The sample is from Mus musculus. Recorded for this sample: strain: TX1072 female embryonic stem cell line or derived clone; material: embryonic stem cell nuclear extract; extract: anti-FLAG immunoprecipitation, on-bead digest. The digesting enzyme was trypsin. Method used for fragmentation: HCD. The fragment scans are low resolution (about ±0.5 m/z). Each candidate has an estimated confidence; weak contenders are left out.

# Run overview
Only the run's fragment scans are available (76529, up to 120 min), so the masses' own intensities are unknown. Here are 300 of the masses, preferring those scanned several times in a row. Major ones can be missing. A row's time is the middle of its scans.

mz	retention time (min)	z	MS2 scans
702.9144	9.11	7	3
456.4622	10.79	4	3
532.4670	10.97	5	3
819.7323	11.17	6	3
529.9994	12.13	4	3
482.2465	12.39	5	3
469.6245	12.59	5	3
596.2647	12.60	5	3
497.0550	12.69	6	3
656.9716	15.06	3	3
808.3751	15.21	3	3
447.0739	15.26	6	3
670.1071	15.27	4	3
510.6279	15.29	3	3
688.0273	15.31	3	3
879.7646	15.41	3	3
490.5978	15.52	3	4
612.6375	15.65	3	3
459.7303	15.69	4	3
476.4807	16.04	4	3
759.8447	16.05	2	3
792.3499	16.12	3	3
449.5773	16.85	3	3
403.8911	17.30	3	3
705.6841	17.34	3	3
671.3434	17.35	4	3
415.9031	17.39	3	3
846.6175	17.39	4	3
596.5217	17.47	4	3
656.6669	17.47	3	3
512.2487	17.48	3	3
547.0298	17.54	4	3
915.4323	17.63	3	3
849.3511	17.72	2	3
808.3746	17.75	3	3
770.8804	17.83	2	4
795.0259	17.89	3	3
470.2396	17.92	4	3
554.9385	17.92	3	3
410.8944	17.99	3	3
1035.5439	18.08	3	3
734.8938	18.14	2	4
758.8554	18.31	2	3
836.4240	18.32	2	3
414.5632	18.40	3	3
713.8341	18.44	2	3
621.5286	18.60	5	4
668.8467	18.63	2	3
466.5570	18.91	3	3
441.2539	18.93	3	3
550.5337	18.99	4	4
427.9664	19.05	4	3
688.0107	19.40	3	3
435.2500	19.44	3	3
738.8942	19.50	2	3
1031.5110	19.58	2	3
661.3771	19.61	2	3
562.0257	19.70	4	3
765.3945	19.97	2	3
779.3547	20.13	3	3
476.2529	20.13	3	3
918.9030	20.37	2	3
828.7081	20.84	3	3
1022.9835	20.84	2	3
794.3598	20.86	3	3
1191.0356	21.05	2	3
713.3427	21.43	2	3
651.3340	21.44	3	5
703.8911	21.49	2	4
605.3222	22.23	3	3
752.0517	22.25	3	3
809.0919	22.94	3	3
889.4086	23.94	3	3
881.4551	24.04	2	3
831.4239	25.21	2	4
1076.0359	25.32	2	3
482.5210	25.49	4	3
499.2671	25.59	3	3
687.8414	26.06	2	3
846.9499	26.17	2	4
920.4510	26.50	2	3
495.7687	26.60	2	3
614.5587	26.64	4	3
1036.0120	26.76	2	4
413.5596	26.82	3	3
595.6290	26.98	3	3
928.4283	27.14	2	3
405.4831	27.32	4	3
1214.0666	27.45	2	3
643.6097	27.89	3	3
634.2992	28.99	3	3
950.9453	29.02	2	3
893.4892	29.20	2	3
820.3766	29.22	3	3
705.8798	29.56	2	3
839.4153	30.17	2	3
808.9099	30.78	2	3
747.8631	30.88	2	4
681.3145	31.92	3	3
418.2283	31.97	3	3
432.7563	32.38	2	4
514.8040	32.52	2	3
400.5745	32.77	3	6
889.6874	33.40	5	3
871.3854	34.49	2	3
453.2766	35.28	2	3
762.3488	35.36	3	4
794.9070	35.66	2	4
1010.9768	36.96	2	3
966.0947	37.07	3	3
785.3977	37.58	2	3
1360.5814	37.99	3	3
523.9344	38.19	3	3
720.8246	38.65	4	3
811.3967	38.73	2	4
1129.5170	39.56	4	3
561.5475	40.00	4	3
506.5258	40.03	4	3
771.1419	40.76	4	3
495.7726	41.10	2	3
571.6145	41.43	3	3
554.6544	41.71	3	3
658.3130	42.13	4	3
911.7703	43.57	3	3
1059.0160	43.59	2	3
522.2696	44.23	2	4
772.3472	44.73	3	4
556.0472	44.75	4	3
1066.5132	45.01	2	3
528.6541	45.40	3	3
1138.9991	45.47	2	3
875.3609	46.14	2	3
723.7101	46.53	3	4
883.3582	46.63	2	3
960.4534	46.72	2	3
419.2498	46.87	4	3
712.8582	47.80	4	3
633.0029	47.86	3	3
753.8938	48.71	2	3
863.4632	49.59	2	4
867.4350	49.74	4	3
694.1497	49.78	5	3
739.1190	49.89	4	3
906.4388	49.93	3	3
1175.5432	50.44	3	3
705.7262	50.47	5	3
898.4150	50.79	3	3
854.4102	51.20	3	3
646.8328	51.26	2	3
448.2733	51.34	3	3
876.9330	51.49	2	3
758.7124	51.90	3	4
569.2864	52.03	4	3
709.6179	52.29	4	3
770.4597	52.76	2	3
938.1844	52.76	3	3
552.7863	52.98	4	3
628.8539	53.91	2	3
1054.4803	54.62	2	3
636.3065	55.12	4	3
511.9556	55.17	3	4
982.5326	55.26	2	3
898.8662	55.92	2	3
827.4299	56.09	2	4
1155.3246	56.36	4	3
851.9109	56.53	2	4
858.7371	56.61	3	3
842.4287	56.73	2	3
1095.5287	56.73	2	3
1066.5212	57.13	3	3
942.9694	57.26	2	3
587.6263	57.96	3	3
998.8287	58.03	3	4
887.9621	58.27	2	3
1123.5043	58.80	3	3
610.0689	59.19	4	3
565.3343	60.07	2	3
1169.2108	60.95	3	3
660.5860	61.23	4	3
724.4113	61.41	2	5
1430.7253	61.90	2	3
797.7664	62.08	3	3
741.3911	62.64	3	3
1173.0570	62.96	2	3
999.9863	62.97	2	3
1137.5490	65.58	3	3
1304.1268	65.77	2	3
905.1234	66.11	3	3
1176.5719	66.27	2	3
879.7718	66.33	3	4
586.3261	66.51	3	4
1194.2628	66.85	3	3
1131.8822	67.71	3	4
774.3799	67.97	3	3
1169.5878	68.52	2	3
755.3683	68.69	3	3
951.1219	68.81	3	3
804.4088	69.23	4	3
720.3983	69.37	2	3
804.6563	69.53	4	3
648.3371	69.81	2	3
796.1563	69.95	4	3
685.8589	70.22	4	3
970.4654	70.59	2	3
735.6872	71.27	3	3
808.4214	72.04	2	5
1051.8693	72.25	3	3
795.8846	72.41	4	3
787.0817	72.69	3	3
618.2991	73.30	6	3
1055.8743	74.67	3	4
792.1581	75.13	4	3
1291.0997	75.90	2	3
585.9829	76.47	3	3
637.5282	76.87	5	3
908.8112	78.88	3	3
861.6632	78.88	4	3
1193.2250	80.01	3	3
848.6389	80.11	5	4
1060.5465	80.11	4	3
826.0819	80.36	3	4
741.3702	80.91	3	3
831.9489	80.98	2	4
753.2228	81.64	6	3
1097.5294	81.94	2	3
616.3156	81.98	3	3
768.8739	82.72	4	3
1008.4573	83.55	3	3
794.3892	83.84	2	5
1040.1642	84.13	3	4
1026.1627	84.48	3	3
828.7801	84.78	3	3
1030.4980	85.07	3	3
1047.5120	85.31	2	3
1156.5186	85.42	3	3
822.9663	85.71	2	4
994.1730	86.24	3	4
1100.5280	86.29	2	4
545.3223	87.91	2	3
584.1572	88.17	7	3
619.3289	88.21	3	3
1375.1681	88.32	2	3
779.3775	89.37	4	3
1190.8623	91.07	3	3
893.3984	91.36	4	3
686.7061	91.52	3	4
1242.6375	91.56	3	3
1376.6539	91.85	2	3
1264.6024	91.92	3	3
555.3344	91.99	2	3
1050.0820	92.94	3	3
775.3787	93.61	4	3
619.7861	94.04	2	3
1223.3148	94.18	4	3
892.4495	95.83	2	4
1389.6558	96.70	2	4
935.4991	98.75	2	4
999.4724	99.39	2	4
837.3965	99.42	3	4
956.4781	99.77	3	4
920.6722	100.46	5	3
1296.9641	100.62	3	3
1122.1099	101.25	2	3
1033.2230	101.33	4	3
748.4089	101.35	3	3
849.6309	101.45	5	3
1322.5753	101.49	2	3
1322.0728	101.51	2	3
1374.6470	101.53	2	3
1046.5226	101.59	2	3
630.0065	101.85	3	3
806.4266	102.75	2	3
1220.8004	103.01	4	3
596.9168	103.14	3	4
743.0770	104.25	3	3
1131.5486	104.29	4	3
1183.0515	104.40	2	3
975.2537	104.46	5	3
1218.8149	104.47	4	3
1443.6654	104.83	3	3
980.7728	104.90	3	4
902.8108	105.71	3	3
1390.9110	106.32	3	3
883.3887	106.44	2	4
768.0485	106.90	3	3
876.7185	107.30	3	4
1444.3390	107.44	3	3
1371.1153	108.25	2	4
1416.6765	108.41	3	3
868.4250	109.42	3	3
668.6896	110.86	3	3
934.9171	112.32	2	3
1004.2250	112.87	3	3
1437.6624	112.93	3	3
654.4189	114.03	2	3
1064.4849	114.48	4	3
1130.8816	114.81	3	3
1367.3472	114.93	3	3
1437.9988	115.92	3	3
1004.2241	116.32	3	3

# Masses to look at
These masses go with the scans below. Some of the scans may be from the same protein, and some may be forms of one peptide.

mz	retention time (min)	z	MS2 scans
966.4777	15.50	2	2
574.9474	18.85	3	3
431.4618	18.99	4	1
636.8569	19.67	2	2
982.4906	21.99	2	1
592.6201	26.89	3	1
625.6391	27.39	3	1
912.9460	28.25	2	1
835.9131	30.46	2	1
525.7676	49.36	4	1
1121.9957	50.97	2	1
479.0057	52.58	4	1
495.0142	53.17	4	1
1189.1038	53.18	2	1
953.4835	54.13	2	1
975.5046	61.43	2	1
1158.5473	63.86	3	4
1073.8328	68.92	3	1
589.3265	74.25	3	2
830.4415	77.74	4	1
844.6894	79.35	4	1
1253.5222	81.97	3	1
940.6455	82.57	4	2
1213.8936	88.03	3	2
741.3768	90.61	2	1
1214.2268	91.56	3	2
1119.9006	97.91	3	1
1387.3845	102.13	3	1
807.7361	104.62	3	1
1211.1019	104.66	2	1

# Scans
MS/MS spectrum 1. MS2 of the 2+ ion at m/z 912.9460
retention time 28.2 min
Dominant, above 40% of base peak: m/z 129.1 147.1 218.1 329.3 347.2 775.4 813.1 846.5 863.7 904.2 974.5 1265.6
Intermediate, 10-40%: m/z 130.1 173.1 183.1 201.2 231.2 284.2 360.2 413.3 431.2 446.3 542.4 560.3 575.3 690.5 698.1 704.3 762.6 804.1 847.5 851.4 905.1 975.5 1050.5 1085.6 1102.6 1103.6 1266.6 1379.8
Putative peptide: VTTEEYQKAAEEVEAK (secure, 99%)
Matched peaks:
y1-H2O+	129.1
y1+	147.1
a2+	173.1
b2-H2O+	183.1
b2+	201.2
y2+	218.1
b3-H2O+	284.2
y3+	347.2
b4-H2O+	413.3
b4+	431.2
y4+	446.3
b5-H2O+	542.4
b5+	560.3
y5+	575.3
b12++	690.5
y12++	698.1
y6+	704.3
y13++	762.6
y7+	775.4
y14-H2O++	804.1
y14++	813.1
y8+	846.5
y8+ iso1	847.5
b7+	851.4
y15++	863.7
prec-H2O++	904.2
y9+	974.5
y9+ iso1	975.5
b9+	1050.5
y10-NH3+	1085.6
y10+	1102.6
y11+	1265.6
y11+ iso1	1266.6
b12+	1379.8

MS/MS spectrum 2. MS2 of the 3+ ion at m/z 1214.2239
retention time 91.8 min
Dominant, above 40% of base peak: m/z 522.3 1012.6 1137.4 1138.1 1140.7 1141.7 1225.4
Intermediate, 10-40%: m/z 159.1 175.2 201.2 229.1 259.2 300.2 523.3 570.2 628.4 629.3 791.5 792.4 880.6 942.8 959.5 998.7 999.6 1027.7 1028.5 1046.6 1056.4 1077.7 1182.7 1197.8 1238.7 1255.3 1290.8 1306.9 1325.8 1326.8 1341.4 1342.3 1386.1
Putative peptide: TEPMAWNETADLGLDIGAQGEALGYRQ(deam)DDPSYR (outside chance, 35%); TEPMAWNETADLGLDIGAQ(deam)GEALGYRQDDPSYR (outside chance, 25%); TEPMAWNETADLGLDIGAQGEALGYRQDDPSYR via the M+1 peak (outside chance, 15%)
Matched peaks, assuming the first:
immonium W	159.1
y1+	175.2
a3+	300.2
y4+	522.3
y4+ iso1	523.3
y17++	942.8
b8+	959.5
b19-H2O++ or y18++	998.7
y19++	1056.4
y22++	1197.8
y23++	1255.3

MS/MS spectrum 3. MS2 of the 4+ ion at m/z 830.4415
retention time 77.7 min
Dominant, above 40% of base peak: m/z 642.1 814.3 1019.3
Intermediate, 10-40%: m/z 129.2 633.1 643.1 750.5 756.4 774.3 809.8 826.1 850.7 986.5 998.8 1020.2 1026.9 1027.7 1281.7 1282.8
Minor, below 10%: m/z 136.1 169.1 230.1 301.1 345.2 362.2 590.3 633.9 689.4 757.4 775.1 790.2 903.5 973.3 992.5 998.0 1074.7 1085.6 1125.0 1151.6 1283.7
Putative peptide: TKDGQILPVPNVVVRDVAC(diox)GANHTLVLDSQK (outside chance, 30%)
Matched peaks:
y1-H2O+	129.2
b2+	230.1
y3+	362.2
y5+	590.3
y12++	642.1
y6+	689.4
b7+	756.4
b7+ iso1	757.4
prec-H2O++++	826.1
y8+	903.5
y27+++	973.3
y28+++	992.5
b19++	1019.3
y12+	1282.8
y12+ iso1	1283.7

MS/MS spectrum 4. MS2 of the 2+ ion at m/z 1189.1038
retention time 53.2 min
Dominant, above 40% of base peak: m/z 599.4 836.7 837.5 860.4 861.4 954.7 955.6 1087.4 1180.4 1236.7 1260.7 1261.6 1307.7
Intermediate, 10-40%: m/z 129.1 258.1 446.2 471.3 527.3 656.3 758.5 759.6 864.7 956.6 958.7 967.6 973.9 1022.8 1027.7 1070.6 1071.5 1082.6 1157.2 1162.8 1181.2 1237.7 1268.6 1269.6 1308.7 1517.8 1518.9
Putative peptide: KAAAEKPEEQGPAPLPISTQEW (secure, 99%)
Matched peaks:
b5+	471.3
b6+	599.4
b15++	759.6
y7+	860.4
y7+ iso1	861.4
b17++	864.7
b19++	958.7
b20++	1022.8
y9+	1070.6
b10+	1082.6
b21++	1087.4
prec-H2O++	1180.4
b12+	1236.7
b12+ iso1	1237.7
b13+	1307.7
b13+ iso1	1308.7
b15+	1517.8
b15+ iso1	1518.9

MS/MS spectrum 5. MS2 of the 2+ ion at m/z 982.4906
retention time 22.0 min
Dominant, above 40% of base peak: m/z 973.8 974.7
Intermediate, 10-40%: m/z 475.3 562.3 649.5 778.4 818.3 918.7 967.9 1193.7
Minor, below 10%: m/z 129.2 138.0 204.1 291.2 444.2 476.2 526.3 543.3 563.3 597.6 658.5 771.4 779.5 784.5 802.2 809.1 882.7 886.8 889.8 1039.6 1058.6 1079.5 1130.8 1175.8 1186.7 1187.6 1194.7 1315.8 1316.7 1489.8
Putative peptide: LSENVIDRMKESSPSGSK (secure, 99%)
Matched peaks:
y1-H2O+	129.2
y3+	291.2
b4+	444.2
y5+	475.3
y5+ iso1	476.2
b5-NH3+	526.3
b5+	543.3
y6+	562.3
y6+ iso1	563.3
y11++	597.6
y7+	649.5
b11++	658.5
b7+	771.4
y8+	778.4
y15-H2O++	809.1
y15++	818.3
y16++	882.7
prec-H2O++	973.8
b9+	1058.6
b10+	1186.7
b10+ iso1	1187.6
y11+	1193.7
y11+ iso1	1194.7
b11+	1315.8
b11+ iso1	1316.7
b13+	1489.8

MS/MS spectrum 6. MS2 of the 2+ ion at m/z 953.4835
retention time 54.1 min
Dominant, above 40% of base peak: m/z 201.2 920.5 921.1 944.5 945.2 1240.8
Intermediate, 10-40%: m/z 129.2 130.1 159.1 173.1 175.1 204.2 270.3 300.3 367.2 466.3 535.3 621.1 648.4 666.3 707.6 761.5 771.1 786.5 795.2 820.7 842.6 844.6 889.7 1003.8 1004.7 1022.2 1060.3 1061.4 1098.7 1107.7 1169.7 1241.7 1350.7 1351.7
Putative peptide: TVVSGSC(diox)AAHSLLITTEGK (probable, 85%)
Matched peaks:
y1-H2O+	129.2
a2+	173.1
b2+	201.2
y2+	204.2
b3+	300.3
y5+	535.3
y12++	621.1
y6+	648.4
b7+	666.3
y7+	761.5
y17-H2O++	844.6
prec-H2O++	944.5
y10+	1098.7
y11+	1169.7
y12+	1240.8
y12+ iso1	1241.7

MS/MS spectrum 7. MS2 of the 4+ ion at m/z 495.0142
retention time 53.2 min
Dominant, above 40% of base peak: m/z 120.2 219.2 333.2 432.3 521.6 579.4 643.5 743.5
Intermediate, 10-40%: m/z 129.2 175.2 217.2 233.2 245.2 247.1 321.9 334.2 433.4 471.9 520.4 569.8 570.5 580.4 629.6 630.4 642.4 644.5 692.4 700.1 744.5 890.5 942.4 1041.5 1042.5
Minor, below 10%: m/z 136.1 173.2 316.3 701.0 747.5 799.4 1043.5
Putative peptide: KNPREEGMVPFIFVGTR (secure, 99%)
Matched peaks:
immonium F	120.2
y1+	175.2
y3-NH3+	316.3
y3+	333.2
y4+	432.3
y4+ iso1	433.4
b8++	471.9
b9++	521.6
b10++	569.8
y5+	579.4
y5+ iso1	580.4
b11++	643.5
y6+	692.4
b12++	700.1
b8+	942.4
b9+	1041.5
b9+ iso1	1042.5

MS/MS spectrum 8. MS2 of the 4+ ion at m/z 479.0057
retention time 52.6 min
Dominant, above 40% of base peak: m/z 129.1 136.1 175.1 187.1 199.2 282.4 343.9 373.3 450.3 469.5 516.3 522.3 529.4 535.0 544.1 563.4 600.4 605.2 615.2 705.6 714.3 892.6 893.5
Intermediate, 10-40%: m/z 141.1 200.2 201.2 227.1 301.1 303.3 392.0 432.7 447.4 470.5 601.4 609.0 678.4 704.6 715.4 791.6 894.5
Putative peptide: ADYHQVLGHTLDIFKR (secure, 99%)
Matched peaks:
immonium Y	136.1
y1+	175.1
b2+	187.1
y4++	282.4
y2+	303.3
y8+++	343.9
y3+	450.3
y13+++	522.3
y9++	544.1
y4+	563.4
y10++	600.4
b5+	615.2
y5+	678.4
b6+	714.3
b6+ iso1	715.4
y6+	791.6
y7+	892.6

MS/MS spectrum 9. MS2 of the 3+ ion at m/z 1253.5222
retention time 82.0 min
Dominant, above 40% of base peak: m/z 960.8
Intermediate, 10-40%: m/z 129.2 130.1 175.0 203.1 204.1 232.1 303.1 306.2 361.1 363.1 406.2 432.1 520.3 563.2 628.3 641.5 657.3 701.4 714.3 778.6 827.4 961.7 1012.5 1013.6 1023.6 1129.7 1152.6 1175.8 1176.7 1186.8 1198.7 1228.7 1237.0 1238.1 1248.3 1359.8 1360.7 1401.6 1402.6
Putative peptide: MACGAEFS(-h2o)MLM(ox)DCKGNLYSFGCPEYGQLGHNSDGK (outside chance, 15%); MACGAEFSM(ox)LMDCKGNLYS(-h2o)FGCPEYGQLGHNSDGK (outside chance, 10%); MACGAEFS(-h2o)M(ox)LMDCKGNLYSFGCPEYGQLGHNSDGK (outside chance, 5%)
Matched peaks, assuming the first:
y1-H2O+	129.2
y1-NH3+	130.1
a2+	175.0
b2+	203.1
y2+	204.1
b3+	306.2
b4+	363.1
y4+	406.2
y5+	520.3
b6+	563.2
y6+	657.3
y13++	701.4
y7+	714.3
y8+	827.4
y10+	1012.5
y10+ iso1	1013.6
b10+	1023.6
y23-H2O++	1228.7
y25-H2O++	1359.8
y13+	1401.6

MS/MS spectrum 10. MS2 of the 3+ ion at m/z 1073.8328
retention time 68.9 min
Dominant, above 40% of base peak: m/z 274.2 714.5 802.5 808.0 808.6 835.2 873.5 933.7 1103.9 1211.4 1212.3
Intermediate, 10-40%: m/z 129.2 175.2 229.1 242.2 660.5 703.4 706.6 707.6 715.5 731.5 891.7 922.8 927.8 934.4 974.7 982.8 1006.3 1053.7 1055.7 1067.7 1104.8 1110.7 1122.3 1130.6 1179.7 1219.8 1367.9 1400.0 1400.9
Putative peptide: AAMFPETLDEGM(ox)QIPSTQFDAAHPTNVQR via the M+1 peak (uncertain, 60%); AAMFPETLDEGM(ox)QIPSTQ(deam)FDAAHPTNVQR (outside chance, 15%); AAMFPETLDEGM(ox)Q(deam)IPSTQFDAAHPTNVQR (outside chance, 5%)
Matched peaks, assuming the first:
y1+	175.2
b3+	274.2
y6+	714.5
y6+ iso1	715.5
y15++	835.2
y16++	891.7
y8+	922.8
y25+++	933.7
b18++ or y26+++	982.8
prec-H2O+++	1067.7
y20++	1122.3
y21++	1179.7
y25++	1400.0

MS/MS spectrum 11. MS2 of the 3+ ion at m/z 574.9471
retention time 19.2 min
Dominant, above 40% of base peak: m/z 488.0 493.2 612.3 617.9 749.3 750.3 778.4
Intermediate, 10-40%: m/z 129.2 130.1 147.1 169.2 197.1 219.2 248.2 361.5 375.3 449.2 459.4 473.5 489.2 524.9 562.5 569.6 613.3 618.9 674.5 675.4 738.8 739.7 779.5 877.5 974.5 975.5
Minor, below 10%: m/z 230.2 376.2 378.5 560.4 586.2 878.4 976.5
Putative peptide: RYEYHPVCADLQTK (secure, 99%)
Matched peaks:
a1+ or y1-H2O+	129.2
y1+	147.1
y2-H2O+	230.2
y2+	248.2
b5++	375.3
y3+	376.2
b3+	449.2
b7++	473.5
y9++	488.0
b8++	524.9
b9++	560.4
b4+	612.3
b4+ iso1	613.3
b10++	617.9
b11++	674.5
y6+	675.4
b12++	738.8
b5+	749.3
b5+ iso1	750.3
y7+	778.4
y7+ iso1	779.5
y8+	877.5
y8+ iso1	878.4
y9+	974.5
y9+ iso1	975.5

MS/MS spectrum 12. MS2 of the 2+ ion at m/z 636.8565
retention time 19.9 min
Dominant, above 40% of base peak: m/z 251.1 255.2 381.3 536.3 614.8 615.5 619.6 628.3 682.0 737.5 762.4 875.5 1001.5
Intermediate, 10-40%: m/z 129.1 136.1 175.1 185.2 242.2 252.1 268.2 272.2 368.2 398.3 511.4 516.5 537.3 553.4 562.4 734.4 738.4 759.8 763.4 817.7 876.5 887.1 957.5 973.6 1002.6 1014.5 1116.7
Putative peptide: LQRLPEYTPR (secure, 99%)
Matched peaks:
immonium Y	136.1
y1+	175.1
b2+	242.2
y2-NH3+	255.2
y2+	272.2
b3+	398.3
b4+	511.4
y8++	516.5
y4+	536.3
y4+ iso1	537.3
b6+	737.5
b6+ iso1	738.4
y6+	762.4
y6+ iso1	763.4
y7+	875.5
y7+ iso1	876.5
a8+	973.6
b8+	1001.5
b8+ iso1	1002.6
y8-NH3+	1014.5

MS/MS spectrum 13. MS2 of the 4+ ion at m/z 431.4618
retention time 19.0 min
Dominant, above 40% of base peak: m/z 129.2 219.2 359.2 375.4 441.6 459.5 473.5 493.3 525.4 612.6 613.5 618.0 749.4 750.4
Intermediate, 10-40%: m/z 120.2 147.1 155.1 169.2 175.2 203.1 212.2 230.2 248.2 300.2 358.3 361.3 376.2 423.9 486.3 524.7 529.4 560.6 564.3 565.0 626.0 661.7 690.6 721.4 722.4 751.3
Same neutral mass as scan 11, in a different charge state and at about the same time. The peaks in common include scan 11's b5+, b5++, b7++, b8++, b9++, b10++, y1+ and y2+.
Putative peptide: RYEYHPVCADLQTK (secure, 99%)
Matched peaks:
a1+ or y1-H2O+	129.2
y1+	147.1
y2-H2O+	230.2
y2+	248.2
y3-H2O+	358.3
b5++	375.4
b6++	423.9
b7++	473.5
b8++	524.7
b9++	560.6
b10++	618.0
a5+	721.4
b5+	749.4
b5+ iso1	750.4

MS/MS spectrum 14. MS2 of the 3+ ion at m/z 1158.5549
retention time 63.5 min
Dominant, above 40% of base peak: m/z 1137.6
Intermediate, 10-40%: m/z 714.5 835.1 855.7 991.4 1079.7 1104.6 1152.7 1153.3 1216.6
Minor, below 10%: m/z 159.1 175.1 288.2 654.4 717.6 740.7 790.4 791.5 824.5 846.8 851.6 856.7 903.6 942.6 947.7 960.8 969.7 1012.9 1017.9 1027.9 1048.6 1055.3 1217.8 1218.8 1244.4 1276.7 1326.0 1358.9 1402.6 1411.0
Putative peptide: VRAAM(ox)FPETLDEGMQIPSTQFDAAHPTNVQR (uncertain, 40%); VRAAMFPETLDEGM(ox)QIPSTQFDAAHPTNVQR (outside chance, 20%); YPIEHGIITNWDDM(ox)EKIWHHTFYNELR (outside chance, 5%)
Matched peaks, assuming the first:
y1+	175.1
y6+	714.5
b13++	717.6
y15++	835.1
y7+	851.6
b16++	903.6
a9+	991.4
a10+	1104.6
prec-H2O+++	1152.7
b23++	1276.7

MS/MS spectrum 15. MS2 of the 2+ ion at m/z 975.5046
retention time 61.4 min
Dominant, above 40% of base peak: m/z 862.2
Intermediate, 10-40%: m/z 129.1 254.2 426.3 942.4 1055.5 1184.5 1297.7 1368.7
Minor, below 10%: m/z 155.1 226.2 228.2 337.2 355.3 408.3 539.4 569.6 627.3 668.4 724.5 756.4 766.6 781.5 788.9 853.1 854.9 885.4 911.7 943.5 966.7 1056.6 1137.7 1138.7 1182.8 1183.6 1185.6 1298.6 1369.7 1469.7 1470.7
Putative peptide: KVPGVTAIELGEETCTFR (secure, 99%)
Matched peaks:
b2+	228.2
y5+	627.3
y6+	756.4
b8+	766.6
y16-H2O++	853.1
y16++	862.2
y7+	885.4
y17++	911.7
y8+	942.4
y8+ iso1	943.5
prec-H2O++	966.7
y9+	1055.5
y9+ iso1	1056.6
y10+	1184.5
y10+ iso1	1185.6
y11+	1297.7
y11+ iso1	1298.6
y12+	1368.7
y12+ iso1	1369.7
y13+	1469.7
y13+ iso1	1470.7

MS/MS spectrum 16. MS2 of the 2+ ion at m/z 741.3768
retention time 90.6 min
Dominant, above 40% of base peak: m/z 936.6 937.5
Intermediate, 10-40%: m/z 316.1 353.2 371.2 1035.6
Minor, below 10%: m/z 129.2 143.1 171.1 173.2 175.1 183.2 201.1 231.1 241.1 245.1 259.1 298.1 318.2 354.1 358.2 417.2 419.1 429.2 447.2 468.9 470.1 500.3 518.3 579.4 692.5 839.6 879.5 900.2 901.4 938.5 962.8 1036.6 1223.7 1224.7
Against scan 7, this peptide measures about 495.29 Da lighter. Recurring here: scan 7's y1+, y5+ and y6+. Shifted by that mass: scan 7's b8+ to 447.2 (b4+ here).
Putative peptide: EEGMVPFIFVGTR (secure, 99%)
Matched peaks:
y1+	175.1
a2+	231.1
b2-H2O+	241.1
b2+	259.1
b3-H2O+	298.1
b3+	316.1
a4+	419.1
b4-H2O+	429.2
b4+	447.2
y8++	468.9
y5+	579.4
y6+	692.5
y7+	839.6
y8+	936.6
y8+ iso1	937.5
y9+	1035.6
y9+ iso1	1036.6
y11+	1223.7
y11+ iso1	1224.7

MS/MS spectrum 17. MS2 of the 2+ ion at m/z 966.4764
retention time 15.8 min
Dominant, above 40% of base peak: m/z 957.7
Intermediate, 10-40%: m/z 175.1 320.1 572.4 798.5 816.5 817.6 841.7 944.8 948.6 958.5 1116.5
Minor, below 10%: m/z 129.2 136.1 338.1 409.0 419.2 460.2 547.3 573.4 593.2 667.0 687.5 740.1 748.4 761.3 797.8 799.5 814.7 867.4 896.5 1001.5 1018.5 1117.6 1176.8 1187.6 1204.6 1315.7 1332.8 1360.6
Putative peptide: YSSVYGASVSDEDLKRR (secure, 99%)
Matched peaks:
y1+	175.1
b3-H2O+	320.1
b3+	338.1
b4-H2O+	419.2
y4+	572.4
y4+ iso1	573.4
y12++	667.0
y5+	687.5
y13++	748.4
y6+	816.5
y6+ iso1	817.6
y15++	841.7
b9-H2O+	896.5
prec-H2O++	957.7
b10+	1001.5
y8+	1018.5
b11+	1116.5
y10-NH3+	1187.6
y10+	1204.6
y12-NH3+	1315.7
y12+	1332.8
b13+	1360.6

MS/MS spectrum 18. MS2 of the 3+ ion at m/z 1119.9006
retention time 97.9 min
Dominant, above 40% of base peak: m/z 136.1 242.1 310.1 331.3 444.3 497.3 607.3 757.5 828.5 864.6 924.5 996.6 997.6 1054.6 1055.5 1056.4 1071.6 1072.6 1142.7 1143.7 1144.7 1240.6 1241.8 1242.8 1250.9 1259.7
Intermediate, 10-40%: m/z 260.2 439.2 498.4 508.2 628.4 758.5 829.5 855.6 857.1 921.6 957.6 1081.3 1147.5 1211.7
Putative peptide: (pyro)-QVVESVGNQMGVGKESDIYIVANEAGQQLALK (probable, 90%)
Matched peaks:
immonium Y	136.1
y2+	260.2
b3+	310.1
y3+	331.3
b4+	439.2
y4+	444.3
b5-H2O+	508.2
b6-H2O+	607.3
y7+	757.5
y7+ iso1	758.5
y8+	828.5
y8+ iso1	829.5
b17++	864.6
b9+	924.5
y9+	957.6
y10+	1071.6
y10+ iso1	1072.6
y11+	1142.7
y12+	1241.8
y12+ iso1	1242.8

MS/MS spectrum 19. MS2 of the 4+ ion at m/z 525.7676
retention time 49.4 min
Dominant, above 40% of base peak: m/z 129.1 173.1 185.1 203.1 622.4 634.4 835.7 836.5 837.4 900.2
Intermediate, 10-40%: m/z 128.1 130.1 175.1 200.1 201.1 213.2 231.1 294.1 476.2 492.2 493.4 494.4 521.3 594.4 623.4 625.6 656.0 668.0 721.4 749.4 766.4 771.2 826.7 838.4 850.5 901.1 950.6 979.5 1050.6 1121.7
Against scan 1, the neutral mass is about 275.16 Da heavier. Recurring here: scan 1's b2+. Moved by the same mass, divided by the ion's charge: that scan's y2+ to 493.4 (y4+ here), y3+ to 622.4 (y5+ here), y4+ to 721.4 (y6+ here), y5+ to 850.5 (y7+ here), y12++ to 835.7 (y14++ here).
Putative peptide: VTTEEYQKAAEEVEAKFK (secure, 99%)
Matched peaks:
y1-H2O+	129.1
a2+	173.1
b2+	201.1
y2+	294.1
y4-NH3+	476.2
y4+	493.4
y4+ iso1	494.4
prec-H2O++++	521.3
y5+	622.4
y11++	625.6
y16+++	634.4
y17+++	668.0
y6+	721.4
y13++	771.2
y14-H2O++	826.7
y14++	835.7
y7+	850.5
y15++	900.2
y16++	950.6
y8+ or b8+	979.5
y9+ or b9+	1050.6
y10+ or b10+	1121.7

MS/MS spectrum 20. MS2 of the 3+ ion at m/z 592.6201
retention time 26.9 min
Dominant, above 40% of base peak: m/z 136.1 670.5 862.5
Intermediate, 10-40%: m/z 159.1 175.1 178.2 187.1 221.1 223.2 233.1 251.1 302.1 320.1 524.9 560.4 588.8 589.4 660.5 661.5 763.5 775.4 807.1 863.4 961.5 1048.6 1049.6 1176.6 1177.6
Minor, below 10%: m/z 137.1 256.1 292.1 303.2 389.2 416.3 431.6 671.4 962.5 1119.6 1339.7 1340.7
Against scan 17, this peptide measures about 156.10 Da lighter. The peaks in common include that scan's y1+. Shifted by that mass: scan 17's y4+ to 416.3 (y3+ here), y6+ to 660.5 (y5+ here), y8+ to 862.5 (y7+ here), y10+ to 1048.6 (y9+ here), y12+ to 1176.6 (y11+ here).
Putative peptide: YSSVYGASVSDEDLKR (secure, 99%)
Matched peaks:
immonium Y	136.1
y1+	175.1
a2+	223.2
b2-H2O+	233.1
b2+	251.1
b3-H2O+	320.1
y3+	416.3
y7++	431.6
y9++	524.9
y10++	560.4
y11++	588.8
y5+	660.5
y12-H2O++	661.5
y12++	670.5
y14++	763.5
y6+	775.4
y15++	807.1
y7+	862.5
y7+ iso1	863.4
y8+	961.5
y8+ iso1	962.5
y9+	1048.6
y9+ iso1	1049.6
y10+	1119.6
y11+	1176.6
y11+ iso1	1177.6
y12+	1339.7
y12+ iso1	1340.7

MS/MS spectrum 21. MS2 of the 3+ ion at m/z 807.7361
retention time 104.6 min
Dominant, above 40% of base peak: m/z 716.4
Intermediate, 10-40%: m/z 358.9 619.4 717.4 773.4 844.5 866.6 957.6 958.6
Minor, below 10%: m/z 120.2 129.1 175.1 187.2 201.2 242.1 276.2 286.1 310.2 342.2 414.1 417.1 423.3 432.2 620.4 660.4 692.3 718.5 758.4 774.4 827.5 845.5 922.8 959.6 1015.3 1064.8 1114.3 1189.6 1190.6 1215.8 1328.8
Putative peptide: LSCQPMLSVDDFQLQPPVTFR (secure, 99%)
Matched peaks:
immonium F	120.2
y1+	175.1
b2+	201.2
a3+	276.2
b3-H2O+	286.1
y5++	310.2
y6++	358.9
y3+	423.3
b4+	432.2
y5+	619.4
y5+ iso1	620.4
b6+	660.4
y6+	716.4
y6+ iso1	717.4
b7+	773.4
b7+ iso1	774.4
y7-NH3+	827.5
y7+	844.5
y7+ iso1	845.5
y8+	957.6
b11+	1189.6
b11+ iso1	1190.6

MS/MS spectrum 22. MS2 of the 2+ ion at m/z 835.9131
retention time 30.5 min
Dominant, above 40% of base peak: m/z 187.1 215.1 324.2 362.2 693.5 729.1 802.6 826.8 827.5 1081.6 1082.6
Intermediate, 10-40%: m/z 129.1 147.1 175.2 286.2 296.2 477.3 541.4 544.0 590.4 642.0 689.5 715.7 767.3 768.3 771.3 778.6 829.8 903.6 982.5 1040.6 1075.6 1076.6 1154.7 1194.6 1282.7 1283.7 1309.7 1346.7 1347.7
Putative peptide: DVACGANHTLVLDSQK (secure, 99%)
Matched peaks:
y1-H2O+	129.1
y1+	147.1
a2+	187.1
b2+	215.1
b3+	286.2
y3+	362.2
y4+	477.3
b11++	541.4
y5+	590.4
y12++	642.0
y6+	689.5
y13++	693.5
y14++	729.1
b8+	768.3
y15++	778.6
y7+	802.6
prec-H2O++	826.8
y8+	903.6
b10+	982.5
y9+	1040.6
b11+	1081.6
b11+ iso1	1082.6
y10+	1154.7
b12+	1194.6
y12+	1282.7
y12+ iso1	1283.7
b13+	1309.7

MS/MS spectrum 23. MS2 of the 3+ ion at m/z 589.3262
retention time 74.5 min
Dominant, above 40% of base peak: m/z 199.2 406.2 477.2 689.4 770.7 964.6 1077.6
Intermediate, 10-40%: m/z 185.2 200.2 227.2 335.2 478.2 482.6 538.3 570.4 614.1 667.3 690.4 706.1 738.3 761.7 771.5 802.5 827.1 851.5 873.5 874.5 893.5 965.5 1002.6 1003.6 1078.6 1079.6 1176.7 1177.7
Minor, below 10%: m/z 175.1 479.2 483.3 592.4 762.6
Putative peptide: LIEALSHEAIVLAACGR (secure, 99%)
Matched peaks:
y1+	175.1
a2+	199.2
b2+	227.2
y3+	335.2
y4+	406.2
y5+	477.2
y5+ iso1	478.2
y11++	570.4
y12++	614.1
y7+	689.4
y7+ iso1	690.4
y14++	706.1
y15++	770.7
y8+	802.5
y16++	827.1
y9+	873.5
y9+ iso1	874.5
b8+	893.5
b9+	964.6
b9+ iso1	965.5
y10+	1002.6
y10+ iso1	1003.6
b10+	1077.6
b10+ iso1	1078.6
b11+	1176.7
b11+ iso1	1177.7

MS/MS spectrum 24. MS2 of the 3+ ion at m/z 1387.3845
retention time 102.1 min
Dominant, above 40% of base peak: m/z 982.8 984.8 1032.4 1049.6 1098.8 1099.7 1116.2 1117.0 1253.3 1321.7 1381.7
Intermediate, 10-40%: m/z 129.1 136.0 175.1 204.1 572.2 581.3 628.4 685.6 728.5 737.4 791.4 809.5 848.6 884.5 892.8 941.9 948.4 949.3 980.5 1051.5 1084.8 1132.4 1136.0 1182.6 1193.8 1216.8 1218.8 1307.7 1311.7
Putative peptide: LYSVHQEGNKNVGLDIEAEVPAVKDMLEASILDTYLGK via the M+1 peak (favoured, 80%); LYSVHQEGNKN(deam)VGLDIEAEVPAVKDMLEASILDTYLGK (outside chance, 5%)
Matched peaks, assuming the first:
y1-H2O+	129.1
immonium Y	136.0
y2+	204.1
a5+	572.2
y5+	581.3
b12++	685.6
b6+	728.5
y7-H2O+	791.4
y7+	809.5
b16++	884.5
b17++	949.3
y18++	982.8
b18++	984.8
y19++	1032.4
b20++	1098.8
y21++	1132.4
b22++	1182.6
b33+++	1193.8
y23++	1253.3

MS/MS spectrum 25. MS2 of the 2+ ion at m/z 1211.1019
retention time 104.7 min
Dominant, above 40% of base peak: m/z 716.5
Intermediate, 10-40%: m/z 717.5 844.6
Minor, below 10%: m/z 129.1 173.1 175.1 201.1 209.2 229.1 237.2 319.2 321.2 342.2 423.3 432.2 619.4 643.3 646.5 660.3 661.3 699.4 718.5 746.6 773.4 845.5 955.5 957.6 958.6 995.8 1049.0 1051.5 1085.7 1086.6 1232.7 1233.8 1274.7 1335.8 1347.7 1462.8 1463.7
Same neutral mass as scan 21, in a different charge state and at about the same time. The peaks in common include scan 21's b6+, b7+, y1+, y3+, y5+, y6+, y7+ and y8+.
Putative peptide: LSCQPMLSVDDFQLQPPVTFR (secure, 99%)
Matched peaks:
a2+	173.1
y1+	175.1
b2+	201.1
y3+	423.3
b4+	432.2
y5+	619.4
b6-NH3+	643.3
b6+	660.3
b6+ iso1	661.3
y6-NH3+	699.4
y6+	716.5
y6+ iso1	717.5
b7+	773.4
y7+	844.6
y7+ iso1	845.5
y8+	957.6
y8+ iso1	958.6
y9+	1085.7
y9+ iso1	1086.6
y10+	1232.7
y10+ iso1	1233.8
y11+	1347.7
y12+	1462.8
y12+ iso1	1463.7

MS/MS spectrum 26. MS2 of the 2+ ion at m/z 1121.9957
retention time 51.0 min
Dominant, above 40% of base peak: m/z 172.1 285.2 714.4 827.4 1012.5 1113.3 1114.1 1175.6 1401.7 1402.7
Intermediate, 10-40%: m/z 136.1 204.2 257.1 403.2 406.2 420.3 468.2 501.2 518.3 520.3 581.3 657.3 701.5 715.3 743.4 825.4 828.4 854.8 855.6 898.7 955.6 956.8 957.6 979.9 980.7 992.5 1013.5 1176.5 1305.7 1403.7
Putative peptide: GNLYSFGCPEYGQLGHNSDGK (secure, 99%)
Matched peaks:
immonium Y	136.1
b2+	172.1
y2+	204.2
a3+	257.1
b3+	285.2
y4+	406.2
a4+	420.3
b5-NH3+	518.3
y5+	520.3
y6+	657.3
y13++	701.5
y7+	714.4
y7+ iso1	715.3
b8-NH3+	825.4
y8+	827.4
y8+ iso1	828.4
y16++	854.8
y17++	898.7
y9+	955.6
y18++	979.9
y10+	1012.5
y10+ iso1	1013.5
prec-H2O++	1113.3
y11+	1175.6
y11+ iso1	1176.5
y13+	1401.7
y13+ iso1	1402.7

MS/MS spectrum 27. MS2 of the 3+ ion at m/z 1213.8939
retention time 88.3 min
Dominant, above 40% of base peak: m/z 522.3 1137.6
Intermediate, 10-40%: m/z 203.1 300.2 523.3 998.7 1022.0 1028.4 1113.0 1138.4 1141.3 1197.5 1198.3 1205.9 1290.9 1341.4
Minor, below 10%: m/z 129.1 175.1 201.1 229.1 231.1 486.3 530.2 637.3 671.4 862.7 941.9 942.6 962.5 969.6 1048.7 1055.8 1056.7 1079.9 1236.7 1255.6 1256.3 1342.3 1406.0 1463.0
Putative peptide: TEPMAWNETADLGLDIGAQGEALGYRQDDPSYR (secure, 99%)
Matched peaks:
y1+	175.1
a2+	203.1
b2+	231.1
a3+	300.2
y4+	522.3
y4+ iso1	523.3
b5+	530.2
y5+	637.3
y17++	941.9
y27-H2O+++	969.6
y18++ or b19-H2O++	998.7
y19++ or y29-NH3+++	1055.8
y20++	1113.0
y31+++	1137.6
y21++	1141.3
y22++	1197.5
y23++	1255.6
y24++	1290.9
y25++ or b12-H2O+	1341.4
y26++	1406.0
y27++	1463.0

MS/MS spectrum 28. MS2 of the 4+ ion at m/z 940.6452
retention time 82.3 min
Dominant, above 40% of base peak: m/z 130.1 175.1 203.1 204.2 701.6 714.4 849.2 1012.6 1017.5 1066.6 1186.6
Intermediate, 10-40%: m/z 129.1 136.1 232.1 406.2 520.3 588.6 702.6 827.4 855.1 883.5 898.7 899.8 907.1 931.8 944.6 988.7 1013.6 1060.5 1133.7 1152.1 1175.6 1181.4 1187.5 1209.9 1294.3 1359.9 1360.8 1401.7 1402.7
Putative peptide: MACGAEFSM(ox)LMDCKGN(-nh3)LYSFGCPEYGQLGHNSDGK (outside chance, 20%); MACGAEFSMLM(ox)DCKGN(-nh3)LYSFGCPEYGQLGHNSDGK (outside chance, 15%)
Matched peaks, assuming the first:
y1-H2O+	129.1
y1-NH3+	130.1
immonium Y	136.1
a2+	175.1
b2+	203.1
y2+	204.2
y4+	406.2
y5+	520.3
y11++	588.6
y13++	701.6
y7+	714.4
y8+	827.4
y16++	855.1
y17++	898.7
y27+++	988.7
y10+	1012.6
y10+ iso1	1013.6
y28+++ or b19-H2O++	1017.5
y29+++	1066.6
y11+	1175.6
y33+++ or b33+++	1186.6
y13+	1401.7
y13+ iso1	1402.7

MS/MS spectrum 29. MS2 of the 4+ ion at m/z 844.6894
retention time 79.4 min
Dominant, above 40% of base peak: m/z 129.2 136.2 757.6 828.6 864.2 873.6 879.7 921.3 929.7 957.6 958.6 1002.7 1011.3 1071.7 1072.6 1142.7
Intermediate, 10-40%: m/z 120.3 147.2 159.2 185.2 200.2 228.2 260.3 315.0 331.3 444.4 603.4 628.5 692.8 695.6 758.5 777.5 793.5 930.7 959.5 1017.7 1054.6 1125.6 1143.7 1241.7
Putative peptide: QVVESVGNQMGVGKESDIYIVANEAGQQLALK via the M+1 peak (probable, 85%)
Matched peaks:
y1-H2O+	129.2
immonium Y	136.2
y1+	147.2
a2+	200.2
b2+	228.2
y2+	260.3
y3+	331.3
y4+	444.4
y7+	757.6
y7+ iso1	758.5
y8+	828.6
b17-H2O++	864.2
y16++	873.6
b18++	929.7
y9+	957.6
b19++	1011.3
b10-H2O+ or y10-NH3+	1054.6
y10+	1071.7
y11+	1142.7
y11+ iso1	1143.7
y12+	1241.7

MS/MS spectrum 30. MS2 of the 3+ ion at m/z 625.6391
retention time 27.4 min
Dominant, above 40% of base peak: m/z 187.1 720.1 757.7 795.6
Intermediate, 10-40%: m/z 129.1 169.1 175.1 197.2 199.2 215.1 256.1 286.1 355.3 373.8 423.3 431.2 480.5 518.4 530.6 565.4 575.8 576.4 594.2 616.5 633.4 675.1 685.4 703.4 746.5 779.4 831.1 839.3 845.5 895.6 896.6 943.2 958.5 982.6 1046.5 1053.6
Against scan 22, this peptide measures about 204.08 Da heavier. The peaks in common include that scan's b2+ and b3+. Shifted by that mass, divided by the ion's charge: scan 22's y13++ to 795.6 (y14++ here), y14++ to 831.1 (y15++ here).
Putative peptide: DVAC(triox)GANHTLVLDSQKR (probable, 90%)
Matched peaks:
y1+	175.1
a2+	187.1
b2-H2O+	197.2
b2+	215.1
b3+	286.1
y6++	373.8
y7++	423.3
y3+	431.2
y4+	518.4
y9++	530.6
b11++	565.4
y5+	633.4
y13++	720.1
y6+	746.5
y14++	795.6
y15++	831.1
y7+	845.5
y8+	958.5

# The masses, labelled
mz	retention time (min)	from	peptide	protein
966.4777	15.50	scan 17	YSSVYGASVSDEDLKRR	Chchd3
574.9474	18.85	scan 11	RYEYHPVCADLQTK	Chchd3
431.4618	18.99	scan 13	RYEYHPVCADLQTK	Chchd3
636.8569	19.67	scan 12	LQRLPEYTPR	Rcc2
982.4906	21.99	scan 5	LSENVIDRMKESSPSGSK	Chchd3
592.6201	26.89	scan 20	YSSVYGASVSDEDLKR	Chchd3
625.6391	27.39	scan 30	DVAC(triox)GANHTLVLDSQKR	Rcc2
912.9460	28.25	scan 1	VTTEEYQKAAEEVEAK	Chchd3
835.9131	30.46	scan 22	DVACGANHTLVLDSQK	Rcc2
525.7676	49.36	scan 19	VTTEEYQKAAEEVEAKFK	Chchd3
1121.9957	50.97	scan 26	GNLYSFGCPEYGQLGHNSDGK	Rcc2
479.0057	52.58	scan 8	ADYHQVLGHTLDIFKR	Top3b
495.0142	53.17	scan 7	KNPREEGMVPFIFVGTR	Fxr2
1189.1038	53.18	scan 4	KAAAEKPEEQGPAPLPISTQEW	Sinhcaf
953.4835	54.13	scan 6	TVVSGSC(diox)AAHSLLITTEGK	Rcc2
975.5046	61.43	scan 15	KVPGVTAIELGEETCTFR	Fxr2
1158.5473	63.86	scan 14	VRAAM(ox)FPETLDEGMQIPSTQFDAAHPTNVQR (only a guess)	Ctnnb1, if the peptide is right
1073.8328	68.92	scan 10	AAMFPETLDEGM(ox)QIPSTQFDAAHPTNVQR via the M+1 peak (modification uncertain)	Ctnnb1
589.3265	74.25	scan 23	LIEALSHEAIVLAACGR	Rcc2
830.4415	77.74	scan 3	TKDGQILPVPNVVVRDVAC(diox)GANHTLVLDSQK (only a guess)	Rcc2, if the peptide is right
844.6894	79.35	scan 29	QVVESVGNQMGVGKESDIYIVANEAGQQLALK via the M+1 peak	Riok2
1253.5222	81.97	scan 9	MACGAEFS(-h2o)MLM(ox)DCKGNLYSFGCPEYGQLGHNSDGK (only a guess)	Rcc2, if the peptide is right
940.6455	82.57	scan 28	MACGAEFSM(ox)LMDCKGN(-nh3)LYSFGCPEYGQLGHNSDGK (only a guess)	Rcc2, if the peptide is right
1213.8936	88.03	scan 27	TEPMAWNETADLGLDIGAQGEALGYRQDDPSYR	Ctnnb1
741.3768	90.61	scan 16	EEGMVPFIFVGTR	Fxr2
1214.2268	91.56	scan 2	TEPMAWNETADLGLDIGAQGEALGYRQ(deam)DDPSYR (only a guess)	Ctnnb1, if the peptide is right
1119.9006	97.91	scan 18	(pyro)-QVVESVGNQMGVGKESDIYIVANEAGQQLALK	Riok2
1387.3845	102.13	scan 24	LYSVHQEGNKNVGLDIEAEVPAVKDMLEASILDTYLGK via the M+1 peak (uncertain)	Cct8
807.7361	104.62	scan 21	LSCQPMLSVDDFQLQPPVTFR	Npm3
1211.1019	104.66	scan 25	LSCQPMLSVDDFQLQPPVTFR	Npm3

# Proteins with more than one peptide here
- Scans 1, 5, 11, 13, 17, 19 and 20: 6 peptides of MICOS complex subunit Mic19 (Chchd3, Q9CRB9). These scans cover residues 28-45, 49-65 and 158-189 of its 227 residues.
- Scans 6, 12, 22, 23, 26 and 30: 6 peptides of Protein RCC2 (Rcc2, Q8BK67). These scans cover residues 150-168, 193-209, 271-291, 332-348 and 509-518 of its 520 residues. Scans 3, 9 and 28 may belong here too.
- Scans 7, 15 and 16: 3 peptides of FMR1 autosomal homolog 2 (Fxr2, A0A991EKZ2). These scans cover residues 331-348 and 410-426 of its 749 residues.
- Scans 10 and 27: 2 peptides of Catenin beta-1 (Ctnnb1, Q02248). These scans cover residues 96-124 and 685-717 of its 781 residues. Scans 2 and 14 may belong here too.